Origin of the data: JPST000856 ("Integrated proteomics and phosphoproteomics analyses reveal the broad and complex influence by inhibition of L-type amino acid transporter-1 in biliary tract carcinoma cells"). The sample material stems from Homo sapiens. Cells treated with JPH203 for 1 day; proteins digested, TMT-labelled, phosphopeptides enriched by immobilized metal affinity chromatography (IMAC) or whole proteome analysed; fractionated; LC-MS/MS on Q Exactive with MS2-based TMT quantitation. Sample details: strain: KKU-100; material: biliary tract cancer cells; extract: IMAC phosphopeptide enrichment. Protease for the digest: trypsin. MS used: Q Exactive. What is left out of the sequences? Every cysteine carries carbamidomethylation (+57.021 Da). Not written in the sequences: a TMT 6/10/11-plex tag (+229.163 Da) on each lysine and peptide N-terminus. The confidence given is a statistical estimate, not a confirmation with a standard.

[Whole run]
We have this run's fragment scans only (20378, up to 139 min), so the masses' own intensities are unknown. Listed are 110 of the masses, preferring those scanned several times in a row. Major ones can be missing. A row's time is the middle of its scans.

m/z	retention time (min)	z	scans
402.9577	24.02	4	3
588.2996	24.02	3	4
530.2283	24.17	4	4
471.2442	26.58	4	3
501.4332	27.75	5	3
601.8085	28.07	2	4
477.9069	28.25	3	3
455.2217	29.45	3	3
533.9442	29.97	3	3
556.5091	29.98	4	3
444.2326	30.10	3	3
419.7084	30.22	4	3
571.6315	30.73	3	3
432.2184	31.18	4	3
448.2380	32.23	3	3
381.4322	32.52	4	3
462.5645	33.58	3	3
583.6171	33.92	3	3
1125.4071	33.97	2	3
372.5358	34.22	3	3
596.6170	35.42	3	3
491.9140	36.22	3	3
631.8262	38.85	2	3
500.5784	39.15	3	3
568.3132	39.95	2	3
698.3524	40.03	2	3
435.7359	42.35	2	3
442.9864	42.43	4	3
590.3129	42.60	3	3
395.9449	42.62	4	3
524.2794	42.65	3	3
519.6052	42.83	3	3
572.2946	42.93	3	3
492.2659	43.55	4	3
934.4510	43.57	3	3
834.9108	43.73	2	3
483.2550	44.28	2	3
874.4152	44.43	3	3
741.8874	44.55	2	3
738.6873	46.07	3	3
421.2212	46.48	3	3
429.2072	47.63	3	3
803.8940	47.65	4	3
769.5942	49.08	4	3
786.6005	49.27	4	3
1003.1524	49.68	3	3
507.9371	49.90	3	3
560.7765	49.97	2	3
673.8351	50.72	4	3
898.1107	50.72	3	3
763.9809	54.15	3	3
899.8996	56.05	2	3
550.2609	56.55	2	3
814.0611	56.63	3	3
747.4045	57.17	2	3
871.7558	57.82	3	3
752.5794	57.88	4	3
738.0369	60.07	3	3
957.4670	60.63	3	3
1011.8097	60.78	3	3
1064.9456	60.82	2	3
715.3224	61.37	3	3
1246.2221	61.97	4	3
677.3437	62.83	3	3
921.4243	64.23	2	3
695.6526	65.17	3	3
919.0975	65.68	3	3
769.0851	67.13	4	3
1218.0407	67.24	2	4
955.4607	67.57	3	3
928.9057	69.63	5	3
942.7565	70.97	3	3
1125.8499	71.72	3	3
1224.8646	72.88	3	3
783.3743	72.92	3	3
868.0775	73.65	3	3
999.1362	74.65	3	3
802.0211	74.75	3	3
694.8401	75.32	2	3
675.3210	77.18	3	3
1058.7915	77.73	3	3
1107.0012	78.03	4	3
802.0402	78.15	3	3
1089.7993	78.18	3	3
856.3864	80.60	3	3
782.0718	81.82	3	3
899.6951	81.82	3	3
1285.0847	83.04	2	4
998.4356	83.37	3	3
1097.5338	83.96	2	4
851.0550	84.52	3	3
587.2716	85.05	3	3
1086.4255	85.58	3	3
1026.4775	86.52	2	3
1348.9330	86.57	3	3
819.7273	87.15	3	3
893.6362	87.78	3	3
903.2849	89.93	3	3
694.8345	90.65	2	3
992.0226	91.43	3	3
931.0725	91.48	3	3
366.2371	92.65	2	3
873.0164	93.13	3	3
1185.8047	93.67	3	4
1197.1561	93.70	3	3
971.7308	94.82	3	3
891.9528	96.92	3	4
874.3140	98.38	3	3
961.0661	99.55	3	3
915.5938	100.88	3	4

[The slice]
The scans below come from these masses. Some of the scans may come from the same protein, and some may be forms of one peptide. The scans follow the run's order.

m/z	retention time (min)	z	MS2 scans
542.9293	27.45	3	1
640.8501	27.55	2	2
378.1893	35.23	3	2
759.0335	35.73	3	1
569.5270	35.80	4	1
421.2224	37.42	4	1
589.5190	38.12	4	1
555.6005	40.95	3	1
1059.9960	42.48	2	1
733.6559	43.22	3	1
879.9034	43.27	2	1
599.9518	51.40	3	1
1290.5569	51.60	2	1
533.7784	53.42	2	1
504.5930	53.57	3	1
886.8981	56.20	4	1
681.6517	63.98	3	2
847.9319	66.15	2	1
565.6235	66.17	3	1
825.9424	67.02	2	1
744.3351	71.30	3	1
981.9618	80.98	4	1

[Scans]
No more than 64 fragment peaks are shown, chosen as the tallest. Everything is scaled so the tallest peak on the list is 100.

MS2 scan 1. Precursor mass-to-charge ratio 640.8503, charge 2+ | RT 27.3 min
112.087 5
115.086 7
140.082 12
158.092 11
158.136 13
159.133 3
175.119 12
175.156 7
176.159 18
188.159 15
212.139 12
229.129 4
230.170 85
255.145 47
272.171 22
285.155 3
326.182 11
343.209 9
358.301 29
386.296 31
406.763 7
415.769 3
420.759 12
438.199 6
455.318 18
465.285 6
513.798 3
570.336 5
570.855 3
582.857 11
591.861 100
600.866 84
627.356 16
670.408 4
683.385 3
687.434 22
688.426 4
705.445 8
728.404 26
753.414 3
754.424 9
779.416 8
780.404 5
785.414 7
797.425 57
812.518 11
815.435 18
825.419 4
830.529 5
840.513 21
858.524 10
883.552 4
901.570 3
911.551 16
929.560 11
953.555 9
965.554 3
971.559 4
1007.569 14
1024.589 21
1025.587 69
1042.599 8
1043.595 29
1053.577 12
Peak assignments: nothing assigned
Putative peptide: unassigned

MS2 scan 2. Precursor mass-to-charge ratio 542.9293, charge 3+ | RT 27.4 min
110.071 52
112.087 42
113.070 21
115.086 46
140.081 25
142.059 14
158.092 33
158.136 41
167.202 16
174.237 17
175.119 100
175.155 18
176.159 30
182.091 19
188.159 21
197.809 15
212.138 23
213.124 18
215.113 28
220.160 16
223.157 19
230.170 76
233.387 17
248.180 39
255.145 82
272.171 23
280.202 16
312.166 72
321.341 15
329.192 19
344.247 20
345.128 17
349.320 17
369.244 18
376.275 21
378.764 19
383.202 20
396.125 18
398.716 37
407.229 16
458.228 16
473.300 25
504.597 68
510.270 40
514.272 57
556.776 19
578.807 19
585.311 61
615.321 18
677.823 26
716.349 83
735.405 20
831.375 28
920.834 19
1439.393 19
Peak assignments:
175.119	y1+ +R
272.171	y2+ +P
329.192	y3+ +G
514.272	y6+ +GGA
585.311	y7+ +A
716.349	y8+ +M
831.375	y9+ +D
473.300	b2+ +RS
158.092	y1-NH3+
255.145	y2-NH3+
312.166	y3-NH3+
383.202	y4-NH3+
407.229	b5-H3PO4++
510.270	precursor-H3PO4+++
112.087	imm(R-NH3)
230.170	whole tag
Putative peptide: RSS[Phospho]RDMAGGAGPR [fair]; RS[Phospho]SRDMAGGAGPR [speculative]
Too few site-determining ions to place the modification firmly.

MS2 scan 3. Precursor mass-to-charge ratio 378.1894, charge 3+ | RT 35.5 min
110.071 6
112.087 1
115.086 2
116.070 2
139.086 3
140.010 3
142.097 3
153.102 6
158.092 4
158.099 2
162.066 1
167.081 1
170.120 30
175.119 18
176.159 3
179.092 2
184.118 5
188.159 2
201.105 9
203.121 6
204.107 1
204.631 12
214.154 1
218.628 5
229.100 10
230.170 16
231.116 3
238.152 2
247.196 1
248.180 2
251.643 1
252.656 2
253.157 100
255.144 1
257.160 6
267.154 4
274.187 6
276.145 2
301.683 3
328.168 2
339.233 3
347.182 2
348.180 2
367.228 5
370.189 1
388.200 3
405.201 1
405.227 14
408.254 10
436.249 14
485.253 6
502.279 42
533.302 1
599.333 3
Peak assignments:
175.119	y1+ +R
274.187	y2+ +V
405.227	y3+ +M
502.279	y4+ +P
251.643	y4++
599.333	y5+ +P
367.228	b1+ +H
184.118	b1++
158.092	y1-NH3+
257.160	y2-NH3+
388.200	y3-NH3+
485.253	y4-NH3+
436.249	b2-H3PO4+
218.628	b2-H3PO4++
533.302	b3-H3PO4+
267.154	b3-H3PO4++
339.233	a1+
328.168	PMV internal
110.071	imm(H)
112.087	imm(R-NH3)
230.170	whole tag
Putative peptide: HS[Phospho]PPMVR [firm]

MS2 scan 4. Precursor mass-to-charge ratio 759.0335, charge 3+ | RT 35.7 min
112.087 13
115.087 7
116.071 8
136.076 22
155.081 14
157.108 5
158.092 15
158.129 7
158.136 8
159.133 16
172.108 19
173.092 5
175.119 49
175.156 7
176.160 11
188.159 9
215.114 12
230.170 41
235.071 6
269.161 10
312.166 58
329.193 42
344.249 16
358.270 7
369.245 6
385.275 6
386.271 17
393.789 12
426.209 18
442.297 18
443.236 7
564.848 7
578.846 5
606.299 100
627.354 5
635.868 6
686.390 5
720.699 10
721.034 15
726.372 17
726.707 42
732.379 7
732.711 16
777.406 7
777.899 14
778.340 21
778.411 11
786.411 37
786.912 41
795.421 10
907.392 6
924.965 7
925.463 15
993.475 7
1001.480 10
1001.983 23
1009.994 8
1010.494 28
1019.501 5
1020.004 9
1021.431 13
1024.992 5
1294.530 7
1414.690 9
Peak assignments:
175.119	y1+ +R
329.193	y3+ +PG
443.236	y4+ +N
606.299	y5+ +Y
778.340	y7+ +GD
907.392	y8+ +E
1021.431	y9+ +N
1294.530	y12+ +GSE
386.271	b1+ +R
157.108	y1-H2O+
158.092	y1-NH3+
215.114	y2-NH3+
312.166	y3-NH3+
426.209	y4-NH3+
442.297	b4-H3PO4++
578.846	b7-H3PO4++
635.868	b8-H3PO4++
786.411	b11-H3PO4++
924.965	b13-H3PO4++
726.372	precursor-H3PO4+++
155.081	PG internal
112.087	imm(R-NH3)
136.076	imm(Y)
230.170	whole tag
726.707	precursor-H3PO4+++ iso1
786.912	b11-H3PO4++ iso1
925.463	b13-H3PO4++ iso1
Putative peptide: RKAS[Phospho]GSENEGDYNPGR [firm]

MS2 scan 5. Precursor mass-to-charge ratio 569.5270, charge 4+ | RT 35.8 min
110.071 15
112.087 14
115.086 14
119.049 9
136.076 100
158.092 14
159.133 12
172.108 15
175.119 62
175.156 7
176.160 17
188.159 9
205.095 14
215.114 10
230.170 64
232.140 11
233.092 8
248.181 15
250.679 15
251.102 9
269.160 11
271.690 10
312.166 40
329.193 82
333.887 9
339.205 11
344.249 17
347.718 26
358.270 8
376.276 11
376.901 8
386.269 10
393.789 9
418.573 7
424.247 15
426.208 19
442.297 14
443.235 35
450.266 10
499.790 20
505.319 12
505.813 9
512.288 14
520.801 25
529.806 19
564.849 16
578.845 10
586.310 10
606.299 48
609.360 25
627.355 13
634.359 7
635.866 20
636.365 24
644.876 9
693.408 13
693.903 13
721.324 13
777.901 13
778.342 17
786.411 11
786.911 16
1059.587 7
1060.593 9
The same neutral mass as scan 4, in a different charge state and at about the same time. Shared peaks include that scan's b1+, y1+, y3+, y4+, y5+ and y7+.
Peak assignments:
175.119	y1+ +R
232.140	y2+ +G
329.193	y3+ +P
443.235	y4+ +N
606.299	y5+ +Y
721.324	y6+ +D
778.342	y7+ +G
386.269	b1+ +R
158.092	y1-NH3+
215.114	y2-NH3+
312.166	y3-NH3+
426.208	y4-NH3+
442.297	b4-H3PO4++
578.845	b7-H3PO4++
635.866	b8-H3PO4++
786.411	b11-H3PO4++
112.087	imm(R-NH3)
136.076	imm(Y)
230.170	whole tag
636.365	b8-H3PO4++ iso1
786.911	b11-H3PO4++ iso1
Putative peptide: RKAS[Phospho]GSENEGDYNPGR [good]; RKASGS[Phospho]ENEGDYNPGR [speculative]
Too few site-determining ions to place the modification firmly.

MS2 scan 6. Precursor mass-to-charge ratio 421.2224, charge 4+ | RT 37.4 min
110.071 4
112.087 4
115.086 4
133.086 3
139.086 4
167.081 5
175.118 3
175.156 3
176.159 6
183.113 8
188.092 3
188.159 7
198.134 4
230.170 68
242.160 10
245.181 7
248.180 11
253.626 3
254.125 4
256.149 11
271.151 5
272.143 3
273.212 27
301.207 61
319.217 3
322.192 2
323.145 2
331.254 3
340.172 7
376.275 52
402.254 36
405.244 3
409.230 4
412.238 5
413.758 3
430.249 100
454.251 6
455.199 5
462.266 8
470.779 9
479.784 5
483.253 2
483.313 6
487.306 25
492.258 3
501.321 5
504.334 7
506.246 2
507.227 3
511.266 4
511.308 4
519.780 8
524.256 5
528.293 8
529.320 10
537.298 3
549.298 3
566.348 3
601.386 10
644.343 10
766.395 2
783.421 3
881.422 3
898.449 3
Peak assignments:
376.275	y1+ +K
504.334	y2+ +Q
601.386	y3+ +P
301.207	b1+ +A
430.249	b2+ +E
529.320	b3+ +V
644.343	b4+ +D
487.306	y2-NH3+
413.758	y5-H3PO4++
470.779	y6-H3PO4++
528.293	y7-H3PO4++
412.238	b2-H2O+
511.308	b3-H2O+
492.258	b7-H3PO4++
273.212	a1+
402.254	a2+
501.321	a3+
271.151	NR internal
112.087	imm(R-NH3)
230.170	whole tag
Putative peptide: AEVDNRS[Phospho]PQK [firm]

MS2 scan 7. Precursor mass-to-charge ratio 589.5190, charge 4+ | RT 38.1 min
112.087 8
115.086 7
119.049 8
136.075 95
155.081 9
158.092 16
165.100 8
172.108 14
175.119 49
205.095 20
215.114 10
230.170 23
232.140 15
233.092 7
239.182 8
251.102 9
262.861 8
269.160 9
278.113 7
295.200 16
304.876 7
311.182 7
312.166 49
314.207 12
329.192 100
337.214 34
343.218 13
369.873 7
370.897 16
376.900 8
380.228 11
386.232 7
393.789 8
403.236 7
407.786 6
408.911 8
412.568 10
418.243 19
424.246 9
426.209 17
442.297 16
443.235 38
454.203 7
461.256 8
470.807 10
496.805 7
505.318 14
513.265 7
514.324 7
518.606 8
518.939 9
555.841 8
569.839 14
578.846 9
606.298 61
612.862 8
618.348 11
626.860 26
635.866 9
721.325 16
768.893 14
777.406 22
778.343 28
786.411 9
Compared with scan 5, this peptide measures about 79.97 Da heavier. Shared peaks include scan 5's y1+, y2+, y3+, y4+, y5+, y6+ and y7+.
Peak assignments:
175.119	y1+ +R
232.140	y2+ +G
329.192	y3+ +P
165.100	y3++
443.235	y4+ +N
606.298	y5+ +Y
721.325	y6+ +D
778.343	y7+ +G
407.786	b3++ +RKA
158.092	y1-NH3+
215.114	y2-NH3+
311.182	y3-H2O+
312.166	y3-NH3+
426.209	y4-NH3+
442.297	b4-H3PO4++
470.807	b5-H3PO4++
155.081	PG internal
278.113	YN internal
112.087	imm(R-NH3)
136.075	imm(Y)
230.170	whole tag
Putative peptide: RKAS[Phospho]GS[Phospho]ENEGDYNPGR [good]; RKAS[Phospho]GSENEGDY[Phospho]NPGR [speculative]
Too few site-determining ions to place the modification firmly.

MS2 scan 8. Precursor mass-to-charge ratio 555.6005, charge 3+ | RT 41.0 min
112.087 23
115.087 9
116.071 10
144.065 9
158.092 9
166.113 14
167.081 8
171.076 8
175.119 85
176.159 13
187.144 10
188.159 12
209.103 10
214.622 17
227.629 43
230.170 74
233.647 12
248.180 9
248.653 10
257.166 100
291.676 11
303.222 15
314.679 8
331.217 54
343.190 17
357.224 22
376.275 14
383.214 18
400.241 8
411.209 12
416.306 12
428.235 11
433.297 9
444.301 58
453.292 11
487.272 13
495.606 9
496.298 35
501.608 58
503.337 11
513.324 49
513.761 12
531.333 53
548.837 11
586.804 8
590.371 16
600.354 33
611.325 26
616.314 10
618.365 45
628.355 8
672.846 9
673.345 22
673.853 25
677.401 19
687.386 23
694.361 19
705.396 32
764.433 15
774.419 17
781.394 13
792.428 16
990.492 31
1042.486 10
Peak assignments:
175.119	y1+ +R
166.113	y2++ +R
331.217	b1+ +T
444.301	b2+ +L
531.333	b3+ +S
618.365	b4+ +S
705.396	b5+ +S
792.428	b6+ +S
158.092	y1-NH3+
400.241	y3-H3PO4+
257.166	y4-H3PO4++
628.355	y5-H3PO4+
314.679	y5-H3PO4++
513.324	b3-H2O+
600.354	b4-H2O+
687.386	b5-H2O+
774.419	b6-H2O+
990.492	b8-CH4SO+
303.222	a1+
416.306	a2+
503.337	a3+
590.371	a4+
677.401	a5+
764.433	a6+
112.087	imm(R-NH3)
230.170	whole tag
Putative peptide: TLSSSSM[Oxidation]DLS[Phospho]RR [firm]

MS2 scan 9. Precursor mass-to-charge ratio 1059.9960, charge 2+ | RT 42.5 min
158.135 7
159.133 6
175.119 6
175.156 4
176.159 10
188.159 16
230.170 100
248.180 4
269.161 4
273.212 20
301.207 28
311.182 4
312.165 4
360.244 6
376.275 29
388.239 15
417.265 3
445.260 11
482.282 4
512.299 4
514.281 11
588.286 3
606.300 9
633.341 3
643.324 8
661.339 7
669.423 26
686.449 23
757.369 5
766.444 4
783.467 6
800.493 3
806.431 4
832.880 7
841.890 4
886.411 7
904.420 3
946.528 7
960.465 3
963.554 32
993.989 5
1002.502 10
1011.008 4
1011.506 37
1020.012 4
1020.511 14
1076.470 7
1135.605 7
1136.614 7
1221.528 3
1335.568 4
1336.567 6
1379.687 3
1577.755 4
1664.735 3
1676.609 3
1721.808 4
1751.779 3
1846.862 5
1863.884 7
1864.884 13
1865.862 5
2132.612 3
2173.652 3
Peak assignments:
376.275	y1+ +K
686.449	y4+ +PGR
800.493	y5+ +N
963.554	y6+ +Y
1135.605	y8+ +GD
301.207	b1+ +A
388.239	b2+ +S
445.260	b3+ +G
669.423	y4-NH3+
783.467	y5-NH3+
946.528	y6-NH3+
514.281	b4-H3PO4+
643.324	b5-H3PO4+
757.369	b6-H3PO4+
886.411	b7-H3PO4+
1221.528	b10-H3PO4+
1335.568	b11-H3PO4+
273.212	a1+
360.244	a2+
417.265	a3+
1011.008	precursor-H3PO4++
311.182	PGR internal
230.170	whole tag
1136.614	y8+ iso1
Putative peptide: ASGS[Phospho]ENEGDYNPGRK [firm]

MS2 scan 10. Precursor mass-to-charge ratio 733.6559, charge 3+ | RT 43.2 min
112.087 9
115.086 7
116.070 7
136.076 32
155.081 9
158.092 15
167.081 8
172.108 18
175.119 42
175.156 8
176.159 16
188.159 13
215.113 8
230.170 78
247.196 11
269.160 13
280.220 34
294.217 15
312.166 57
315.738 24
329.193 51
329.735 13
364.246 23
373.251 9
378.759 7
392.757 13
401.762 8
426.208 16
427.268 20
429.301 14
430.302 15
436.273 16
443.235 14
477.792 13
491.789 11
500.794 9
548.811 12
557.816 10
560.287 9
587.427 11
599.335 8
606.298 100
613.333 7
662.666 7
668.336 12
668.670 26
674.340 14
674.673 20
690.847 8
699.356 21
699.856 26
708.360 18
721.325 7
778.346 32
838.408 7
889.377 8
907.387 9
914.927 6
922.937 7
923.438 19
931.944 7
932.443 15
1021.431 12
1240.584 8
Against scan 4, the neutral mass is about 76.13 Da lighter. The peaks in common include scan 4's y1+, y3+, y4+, y5+, y7+, y8+ and y9+.
Peak assignments:
175.119	y1+ +R
329.193	y3+ +PG
443.235	y4+ +N
606.298	y5+ +Y
721.325	y6+ +D
778.346	y7+ +G
907.387	y8+ +E
1021.431	y9+ +N
587.427	b1+ +K
294.217	b1++
329.735	b2++ +A
158.092	y1-NH3+
215.113	y2-NH3+
312.166	y3-NH3+
426.208	y4-NH3+
889.377	y8-H2O+
364.246	b3-H3PO4++
392.757	b4-H3PO4++
155.081	PG internal
112.087	imm(R-NH3)
136.076	imm(Y)
230.170	whole tag
Putative peptide: KAS[Phospho]GS[Phospho]ENEGDYNPGR [firm]

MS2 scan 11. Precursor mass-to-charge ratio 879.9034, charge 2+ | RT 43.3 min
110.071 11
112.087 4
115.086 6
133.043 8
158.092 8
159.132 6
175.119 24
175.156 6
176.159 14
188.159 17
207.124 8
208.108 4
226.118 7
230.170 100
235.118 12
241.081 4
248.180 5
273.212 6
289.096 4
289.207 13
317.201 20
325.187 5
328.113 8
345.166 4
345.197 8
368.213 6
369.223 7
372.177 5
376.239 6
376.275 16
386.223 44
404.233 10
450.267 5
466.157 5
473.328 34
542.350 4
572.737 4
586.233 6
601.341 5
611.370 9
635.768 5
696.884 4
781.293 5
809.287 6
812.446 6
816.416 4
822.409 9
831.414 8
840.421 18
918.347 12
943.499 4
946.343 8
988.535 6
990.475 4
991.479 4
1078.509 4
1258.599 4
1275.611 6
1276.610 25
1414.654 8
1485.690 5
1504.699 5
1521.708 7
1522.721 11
Peak assignments:
175.119	y1+ +R
601.341	y6+
990.475	y10+
1275.611	y13+ +PTS
317.201	b1+ +S
158.092	y1-NH3+
386.223	b2-H3PO4+
289.207	a1+
112.087	imm(R-NH3)
133.043	imm(C(cam))
230.170	whole tag
991.479	y10+ iso1
Putative peptide: SS[Phospho]PTSASACGAQGLR [fair]; SSPTS[Phospho]ASACGAQGLR [speculative]; SSPT[Phospho]SASACGAQGLR [speculative]
Too few site-determining ions to place the modification firmly.

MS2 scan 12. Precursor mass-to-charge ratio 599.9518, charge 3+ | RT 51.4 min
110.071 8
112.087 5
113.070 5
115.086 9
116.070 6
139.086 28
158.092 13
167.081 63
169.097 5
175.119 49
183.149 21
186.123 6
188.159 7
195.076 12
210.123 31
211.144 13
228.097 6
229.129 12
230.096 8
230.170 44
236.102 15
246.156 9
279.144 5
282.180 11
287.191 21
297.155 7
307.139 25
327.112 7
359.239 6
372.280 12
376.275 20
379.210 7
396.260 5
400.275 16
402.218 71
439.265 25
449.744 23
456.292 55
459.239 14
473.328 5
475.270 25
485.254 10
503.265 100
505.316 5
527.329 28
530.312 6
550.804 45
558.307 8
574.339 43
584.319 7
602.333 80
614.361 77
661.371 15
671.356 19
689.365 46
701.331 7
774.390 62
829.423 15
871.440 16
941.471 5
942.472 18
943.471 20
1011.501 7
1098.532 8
Peak assignments:
175.119	y1+ +R
246.156	y2+ +A
359.239	y3+ +L
456.292	y4+ +P
527.329	y5+ +A
614.361	y6+ +S
774.390	y7+ +C
871.440	y8+ +P
287.191	b1+ +G
402.218	b2+ +D
503.265	b3+ +T
602.333	b4+ +V
689.365	b5+ +S
158.092	y1-NH3+
229.129	y2-NH3+
439.265	y4-NH3+
1011.501	y10-H3PO4+
1098.532	y11-H3PO4+
485.254	b3-H2O+
584.319	b4-H2O+
671.356	b5-H2O+
829.423	b7-H3PO4+
475.270	a3+
574.339	a4+
661.371	a5+
169.097	AP internal
183.149	PL-CO internal
211.144	PL internal
282.180	APL internal
112.087	imm(R-NH3)
230.170	whole tag
Putative peptide: GDTVSAS[Phospho]PCSAPLAR [firm]

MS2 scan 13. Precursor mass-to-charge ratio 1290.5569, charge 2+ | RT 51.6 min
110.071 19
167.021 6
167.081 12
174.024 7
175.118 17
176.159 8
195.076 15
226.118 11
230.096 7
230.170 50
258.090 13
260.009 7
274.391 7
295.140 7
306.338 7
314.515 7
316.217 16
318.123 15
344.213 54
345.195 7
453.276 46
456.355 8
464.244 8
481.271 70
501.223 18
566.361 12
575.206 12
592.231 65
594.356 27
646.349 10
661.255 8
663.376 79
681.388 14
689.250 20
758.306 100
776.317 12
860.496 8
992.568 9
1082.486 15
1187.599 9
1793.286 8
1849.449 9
Peak assignments:
175.118	y1+ +R
592.231	y4+ +PCC
344.213	b1+ +N
481.271	b2+ +H
594.356	b3+ +L
681.388	b4+ +S
318.123	y2-NH3+
575.206	y4-NH3+
661.255	y5-H3PO4+
758.306	y6-H3PO4+
1082.486	y9-H3PO4+
464.244	b2-NH3+
663.376	b4-H2O+
316.217	a1+
453.276	a2+
566.361	a3+
226.118	PQ internal
230.096	PC-CO internal
258.090	PC internal
110.071	imm(H)
230.170	whole tag
Putative peptide: NHLSPQQGGAT[Phospho]PQVPS[Phospho]PCCR [good]

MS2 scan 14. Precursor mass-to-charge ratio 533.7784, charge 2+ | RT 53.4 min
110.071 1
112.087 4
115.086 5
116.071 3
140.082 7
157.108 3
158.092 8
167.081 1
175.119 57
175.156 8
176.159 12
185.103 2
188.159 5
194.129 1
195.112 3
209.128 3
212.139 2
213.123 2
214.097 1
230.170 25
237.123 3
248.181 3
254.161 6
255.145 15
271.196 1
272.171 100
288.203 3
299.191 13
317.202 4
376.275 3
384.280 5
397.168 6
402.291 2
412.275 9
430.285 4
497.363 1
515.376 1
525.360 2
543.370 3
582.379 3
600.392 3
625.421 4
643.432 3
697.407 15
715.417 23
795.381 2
Peak assignments:
175.119	y1+ +R
272.171	y2+ +P
397.168	b1+ +S[Phospho]
795.381	b5+
157.108	y1-H2O+
158.092	y1-NH3+
254.161	y2-H2O+
255.145	y2-NH3+
214.097	y4-NH3++
412.275	b2-H3PO4+
525.360	b3-H3PO4+
582.379	b4-H3PO4+
697.407	b5-H3PO4+
112.087	imm(R-NH3)
230.170	whole tag
Putative peptide: S[Phospho]LLGDPR [firm]

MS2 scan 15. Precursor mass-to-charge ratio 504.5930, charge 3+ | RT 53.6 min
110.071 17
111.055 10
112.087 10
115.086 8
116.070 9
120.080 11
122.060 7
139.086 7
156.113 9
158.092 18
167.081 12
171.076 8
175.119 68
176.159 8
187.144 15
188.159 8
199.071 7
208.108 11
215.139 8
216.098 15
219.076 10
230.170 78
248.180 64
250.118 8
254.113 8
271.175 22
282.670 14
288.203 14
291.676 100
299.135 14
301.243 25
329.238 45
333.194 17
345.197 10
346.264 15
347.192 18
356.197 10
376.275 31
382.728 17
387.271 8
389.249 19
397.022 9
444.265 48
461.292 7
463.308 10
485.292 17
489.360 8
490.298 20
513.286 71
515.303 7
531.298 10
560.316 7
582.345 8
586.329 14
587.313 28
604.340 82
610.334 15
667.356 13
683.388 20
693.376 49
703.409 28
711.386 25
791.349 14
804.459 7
Peak assignments:
175.119	y1+ +R
288.203	y2+ +L
389.249	y3+ +T
490.298	y4+ +T
604.340	y5+ +N
703.409	y6+ +V
804.459	y7+ +T
329.238	b1+ +V
444.265	b2+ +D
158.092	y1-NH3+
271.175	y2-NH3+
586.329	y5-H2O+
587.313	y5-NH3+
513.286	b3-H3PO4+
610.334	b4-H3PO4+
711.386	b5-H3PO4+
791.349	b5-H2O+
301.243	a1+
187.144	TL-CO internal
215.139	TL internal
216.098	NT internal
112.087	imm(R-NH3)
230.170	whole tag
Putative peptide: VDS[Phospho]PTVNTTLR [firm]

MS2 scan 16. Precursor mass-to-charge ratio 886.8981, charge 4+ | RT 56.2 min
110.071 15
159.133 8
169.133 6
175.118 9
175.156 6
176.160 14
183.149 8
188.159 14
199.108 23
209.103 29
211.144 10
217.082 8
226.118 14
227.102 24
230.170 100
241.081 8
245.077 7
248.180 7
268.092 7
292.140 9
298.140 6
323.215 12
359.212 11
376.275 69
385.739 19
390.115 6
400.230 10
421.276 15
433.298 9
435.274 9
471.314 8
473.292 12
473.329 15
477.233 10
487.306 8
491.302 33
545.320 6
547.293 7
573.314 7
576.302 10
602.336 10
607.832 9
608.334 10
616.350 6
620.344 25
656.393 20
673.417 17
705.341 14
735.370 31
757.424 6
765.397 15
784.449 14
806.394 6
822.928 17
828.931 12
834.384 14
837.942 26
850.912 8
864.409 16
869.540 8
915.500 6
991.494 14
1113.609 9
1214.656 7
Peak assignments:
376.275	y1+ +K
491.302	y2+ +D
620.344	y3+ +E
735.370	y4+ +D
864.409	y5+ +E
673.417	b4+
385.739	b5++ +P
869.540	b6+ +V
435.274	b6++
1214.656	b9+ +TED
607.832	b9++
915.500	b12++ +EKE
473.292	y2-H2O+
602.336	y3-H2O+
656.393	b4-NH3+
616.350	EKE internal
230.170	whole tag
608.334	b9++ iso1
Putative peptide: RSSLPVTEDEKEEES[Phospho]S[Phospho]EEEDEDK isolated at M+1 [good]

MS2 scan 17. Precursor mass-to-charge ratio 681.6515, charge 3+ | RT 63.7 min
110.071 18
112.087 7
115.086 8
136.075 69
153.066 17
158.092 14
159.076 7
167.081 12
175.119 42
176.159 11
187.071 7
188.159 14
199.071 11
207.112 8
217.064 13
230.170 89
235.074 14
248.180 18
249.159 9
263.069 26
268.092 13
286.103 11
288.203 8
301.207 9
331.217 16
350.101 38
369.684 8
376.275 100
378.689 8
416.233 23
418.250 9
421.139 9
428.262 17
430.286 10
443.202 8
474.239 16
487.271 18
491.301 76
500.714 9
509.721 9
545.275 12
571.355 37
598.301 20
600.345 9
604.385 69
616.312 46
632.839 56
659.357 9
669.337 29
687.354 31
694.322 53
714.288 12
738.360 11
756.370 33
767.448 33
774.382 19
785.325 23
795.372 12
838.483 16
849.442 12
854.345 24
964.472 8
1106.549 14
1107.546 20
Peak assignments:
376.275	y1+ +K
491.301	y2+ +D
604.385	y3+ +L
767.448	y4+ +Y
838.483	y5+ +A
331.217	b1+ +T
418.250	b2+ +S
714.288	b4+ +S[Phospho]E
785.325	b5+ +A
487.271	b3-H3PO4+
616.312	b4-H3PO4+
687.354	b5-H3PO4+
774.382	b6-H3PO4+
854.345	b6-H2O+
350.101	SM[Oxidation]D internal
421.139	ASM[Oxidation]D internal
136.075	imm(Y)
230.170	whole tag
Putative peptide: TSS[Phospho]EASM[Oxidation]DAAYLDK [good]; TS[Phospho]SEASM[Oxidation]DAAYLDK [speculative]
Too few site-determining ions to place the modification firmly.

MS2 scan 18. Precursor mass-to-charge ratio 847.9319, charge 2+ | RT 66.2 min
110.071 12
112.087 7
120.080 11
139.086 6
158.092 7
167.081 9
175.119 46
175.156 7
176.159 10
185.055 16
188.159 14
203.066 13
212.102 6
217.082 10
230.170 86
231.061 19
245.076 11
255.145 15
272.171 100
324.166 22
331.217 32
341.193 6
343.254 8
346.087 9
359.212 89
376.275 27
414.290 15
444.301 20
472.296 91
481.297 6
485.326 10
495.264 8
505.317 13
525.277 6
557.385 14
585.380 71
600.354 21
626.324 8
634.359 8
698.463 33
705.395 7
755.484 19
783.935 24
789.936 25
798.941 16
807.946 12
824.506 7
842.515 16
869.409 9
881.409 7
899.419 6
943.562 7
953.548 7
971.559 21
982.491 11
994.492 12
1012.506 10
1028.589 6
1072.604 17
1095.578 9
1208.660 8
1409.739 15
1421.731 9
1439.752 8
Peak assignments:
175.119	y1+ +R
272.171	y2+ +P
359.212	b1+ +E
472.296	b2+ +L
585.380	b3+ +I
698.463	b4+ +L
755.484	b5+ +G
842.515	b6+ +S
971.559	b7+ +E
1072.604	b8+ +T
158.092	y1-NH3+
255.145	y2-NH3+
341.193	y3-H3PO4+
525.277	y5-H3PO4+
626.324	y6-H3PO4+
899.419	y9-H3PO4+
1012.506	y10-H3PO4+
824.506	b6-H2O+
953.548	b7-H2O+
331.217	a1+
444.301	a2+
557.385	a3+
943.562	a7+
798.941	precursor-H3PO4++
217.082	SE internal
112.087	imm(R-NH3)
230.170	whole tag
Putative peptide: ELILGSETPSS[Phospho]PR [good]

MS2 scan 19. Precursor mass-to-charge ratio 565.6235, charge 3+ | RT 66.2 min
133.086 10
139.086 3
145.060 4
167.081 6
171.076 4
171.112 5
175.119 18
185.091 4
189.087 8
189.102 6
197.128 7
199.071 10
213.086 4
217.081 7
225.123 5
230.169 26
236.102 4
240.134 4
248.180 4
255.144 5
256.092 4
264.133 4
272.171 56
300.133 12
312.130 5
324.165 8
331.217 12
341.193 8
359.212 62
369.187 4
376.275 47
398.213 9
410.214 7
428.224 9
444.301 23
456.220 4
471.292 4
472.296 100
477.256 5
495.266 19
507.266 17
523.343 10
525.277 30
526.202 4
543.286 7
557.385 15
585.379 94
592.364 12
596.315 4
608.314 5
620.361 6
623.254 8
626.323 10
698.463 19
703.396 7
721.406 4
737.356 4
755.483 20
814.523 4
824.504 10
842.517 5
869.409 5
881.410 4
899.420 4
The same neutral mass as scan 18, at another charge and at about the same time. The peaks in common include that scan's b1+, b2+, b3+, b4+, b5+, b6+, y1+ and y2+.
Peak assignments:
175.119	y1+ +R
272.171	y2+ +P
526.202	y4+ +SS[Phospho]
623.254	y5+ +P
312.130	y5++
359.212	b1+ +E
472.296	b2+ +L
585.379	b3+ +I
698.463	b4+ +L
755.483	b5+ +G
842.517	b6+ +S
255.144	y2-NH3+
341.193	y3-H3PO4+
428.224	y4-H3PO4+
525.277	y5-H3PO4+
626.323	y6-H3PO4+
899.420	y9-H3PO4+
824.504	b6-H2O+
331.217	a1+
444.301	a2+
557.385	a3+
814.523	a6+
145.060	GS internal
167.081	PS-H2O internal
171.112	LG internal
185.091	PS internal
189.087	SE-CO internal
199.071	SE-H2O internal
217.081	SE internal
230.169	whole tag
Putative peptide: ELILGSETPSS[Phospho]PR [good]

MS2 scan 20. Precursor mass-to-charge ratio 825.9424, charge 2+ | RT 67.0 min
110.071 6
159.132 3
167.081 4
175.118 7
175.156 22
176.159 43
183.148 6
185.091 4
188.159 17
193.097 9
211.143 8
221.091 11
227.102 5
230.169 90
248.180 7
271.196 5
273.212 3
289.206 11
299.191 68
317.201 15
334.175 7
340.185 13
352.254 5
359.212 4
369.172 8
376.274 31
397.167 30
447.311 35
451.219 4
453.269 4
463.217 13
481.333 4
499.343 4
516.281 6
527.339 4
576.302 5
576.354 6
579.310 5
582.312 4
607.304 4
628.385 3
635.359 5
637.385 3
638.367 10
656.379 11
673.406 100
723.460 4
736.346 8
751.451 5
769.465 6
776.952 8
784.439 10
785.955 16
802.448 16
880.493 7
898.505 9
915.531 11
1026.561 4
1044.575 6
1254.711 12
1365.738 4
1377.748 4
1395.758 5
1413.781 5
Peak assignments:
376.274	y1+ +K
447.311	y2+ +A
576.354	y3+ +E
673.406	y4+ +P
802.448	y5+ +E
915.531	y6+ +L
1044.575	y7+ +E
1254.711	y9+ +PL
397.167	b1+ +S[Phospho]
607.304	b3+ +PL
736.346	b4+ +E
656.379	y4-NH3+
784.439	y5-H2O+
898.505	y6-NH3+
1026.561	y7-H2O+
638.367	b4-H3PO4+
751.451	b5-H3PO4+
880.493	b6-H3PO4+
369.172	a1+
579.310	a3+
776.952	precursor-H3PO4++
183.148	PL-CO internal
211.143	PL internal
227.102	EP internal
340.185	PLE internal
453.269	PLEL internal
582.312	PLELE internal
230.169	whole tag
Putative peptide: S[Phospho]PLELEPEAK [firm]

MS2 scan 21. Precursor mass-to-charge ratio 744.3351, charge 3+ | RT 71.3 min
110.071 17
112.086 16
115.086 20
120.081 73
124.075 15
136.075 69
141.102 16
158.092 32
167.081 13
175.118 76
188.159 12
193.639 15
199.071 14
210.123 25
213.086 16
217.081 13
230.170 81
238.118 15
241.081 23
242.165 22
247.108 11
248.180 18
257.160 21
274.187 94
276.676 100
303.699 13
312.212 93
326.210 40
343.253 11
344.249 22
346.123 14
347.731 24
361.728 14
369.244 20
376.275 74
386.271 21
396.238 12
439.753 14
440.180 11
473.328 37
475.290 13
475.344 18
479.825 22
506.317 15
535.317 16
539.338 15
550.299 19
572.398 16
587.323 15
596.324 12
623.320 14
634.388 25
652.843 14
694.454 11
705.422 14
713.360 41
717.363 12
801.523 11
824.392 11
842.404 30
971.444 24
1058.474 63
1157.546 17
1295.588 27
Peak assignments:
175.118	y1+ +R
274.187	y2+ +V
550.299	y4+ +FE
713.360	y5+ +Y
842.404	y6+ +E
971.444	y7+ +E
1058.474	y8+ +S
1157.546	y9+ +V
386.271	b1+ +R
193.639	b1++
242.165	b2++ +P
158.092	y1-NH3+
257.160	y2-NH3+
824.392	y6-H2O+
276.676	b3-H3PO4++
326.210	b4-H3PO4++
361.728	b5-H3PO4++
199.071	SE-H2O internal
217.081	SE internal
346.123	SEE internal
440.180	EYF internal
112.086	imm(R-NH3)
120.081	imm(F)
136.075	imm(Y)
230.170	whole tag
Putative peptide: RPS[Phospho]VASS[Phospho]VSEEYFEVR [tentative]; RPS[Phospho]VAS[Phospho]SVSEEYFEVR [tentative]
Too few site-determining ions to place the modification firmly.

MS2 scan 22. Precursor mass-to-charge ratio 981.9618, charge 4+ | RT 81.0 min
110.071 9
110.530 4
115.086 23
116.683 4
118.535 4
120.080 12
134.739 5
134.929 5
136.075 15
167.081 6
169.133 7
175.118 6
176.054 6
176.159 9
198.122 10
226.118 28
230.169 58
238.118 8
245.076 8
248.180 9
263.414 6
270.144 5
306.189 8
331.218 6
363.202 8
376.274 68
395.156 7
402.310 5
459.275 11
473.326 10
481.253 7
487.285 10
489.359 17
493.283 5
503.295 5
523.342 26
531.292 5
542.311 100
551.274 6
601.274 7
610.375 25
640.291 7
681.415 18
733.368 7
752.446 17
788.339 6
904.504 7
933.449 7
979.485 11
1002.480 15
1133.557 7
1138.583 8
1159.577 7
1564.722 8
Peak assignments: nothing assigned
Putative peptide: no peptide assigned

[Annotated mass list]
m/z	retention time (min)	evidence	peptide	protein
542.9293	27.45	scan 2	RSS[Phospho]RDMAGGAGPR (site uncertain)	KLC2
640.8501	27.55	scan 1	unknown	-
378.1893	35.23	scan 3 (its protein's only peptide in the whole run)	HS[Phospho]PPMVR	PRPSAP2 (rests on one peptide)
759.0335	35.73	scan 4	RKAS[Phospho]GSENEGDYNPGR	TOP2B
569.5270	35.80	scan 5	RKAS[Phospho]GSENEGDYNPGR (site uncertain)	TOP2B
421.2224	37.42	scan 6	AEVDNRS[Phospho]PQK	OBI1
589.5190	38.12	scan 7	RKAS[Phospho]GS[Phospho]ENEGDYNPGR (site uncertain)	TOP2B
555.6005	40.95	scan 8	TLSSSSM[Oxidation]DLS[Phospho]RR	KLC2
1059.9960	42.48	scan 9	ASGS[Phospho]ENEGDYNPGRK	TOP2B
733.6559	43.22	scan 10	KAS[Phospho]GS[Phospho]ENEGDYNPGR	TOP2B
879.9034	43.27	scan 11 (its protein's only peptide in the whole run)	SS[Phospho]PTSASACGAQGLR (site uncertain)	NAV3 (rests on one peptide)
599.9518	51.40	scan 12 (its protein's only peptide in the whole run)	GDTVSAS[Phospho]PCSAPLAR	SKIC2 (rests on one peptide)
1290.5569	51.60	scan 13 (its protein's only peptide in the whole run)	NHLSPQQGGAT[Phospho]PQVPS[Phospho]PCCR	SENP3 (rests on one peptide)
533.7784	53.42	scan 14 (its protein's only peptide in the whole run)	S[Phospho]LLGDPR	JMY (rests on one peptide)
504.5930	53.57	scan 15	VDS[Phospho]PTVNTTLR	KLC2
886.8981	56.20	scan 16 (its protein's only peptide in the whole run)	RSSLPVTEDEKEEES[Phospho]S[Phospho]EEEDEDK isolated at M+1	ARID4A (rests on one peptide)
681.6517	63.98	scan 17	TSS[Phospho]EASM[Oxidation]DAAYLDK (site uncertain)	OBI1
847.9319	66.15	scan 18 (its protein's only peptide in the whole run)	ELILGSETPSS[Phospho]PR	ACD (rests on one peptide)
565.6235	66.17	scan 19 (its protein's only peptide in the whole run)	ELILGSETPSS[Phospho]PR	ACD (rests on one peptide)
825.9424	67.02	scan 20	S[Phospho]PLELEPEAK	DDB2
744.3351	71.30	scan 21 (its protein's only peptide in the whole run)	RPS[Phospho]VASS[Phospho]VSEEYFEVR (site uncertain)	FAM83G (rests on one peptide)
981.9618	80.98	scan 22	unknown	-

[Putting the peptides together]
- Scans 2, 8 and 15: 3 peptides of Kinesin light chain 2 (KLC2, Q9H0B6). These scans cover residues 443-453, 506-518 and 606-617 of its 622 residues.
- Scans 4, 5, 7, 9 and 10: 3 peptides of DNA topoisomerase 2-beta (TOP2B, Q02880). These scans cover residues 1547-1563 of its 1626 residues.
- Scans 6 and 17: 2 peptides of ORC ubiquitin ligase 1 (OBI1, Q5W0B1). These scans cover residues 204-213 and 524-537 of its 726 residues.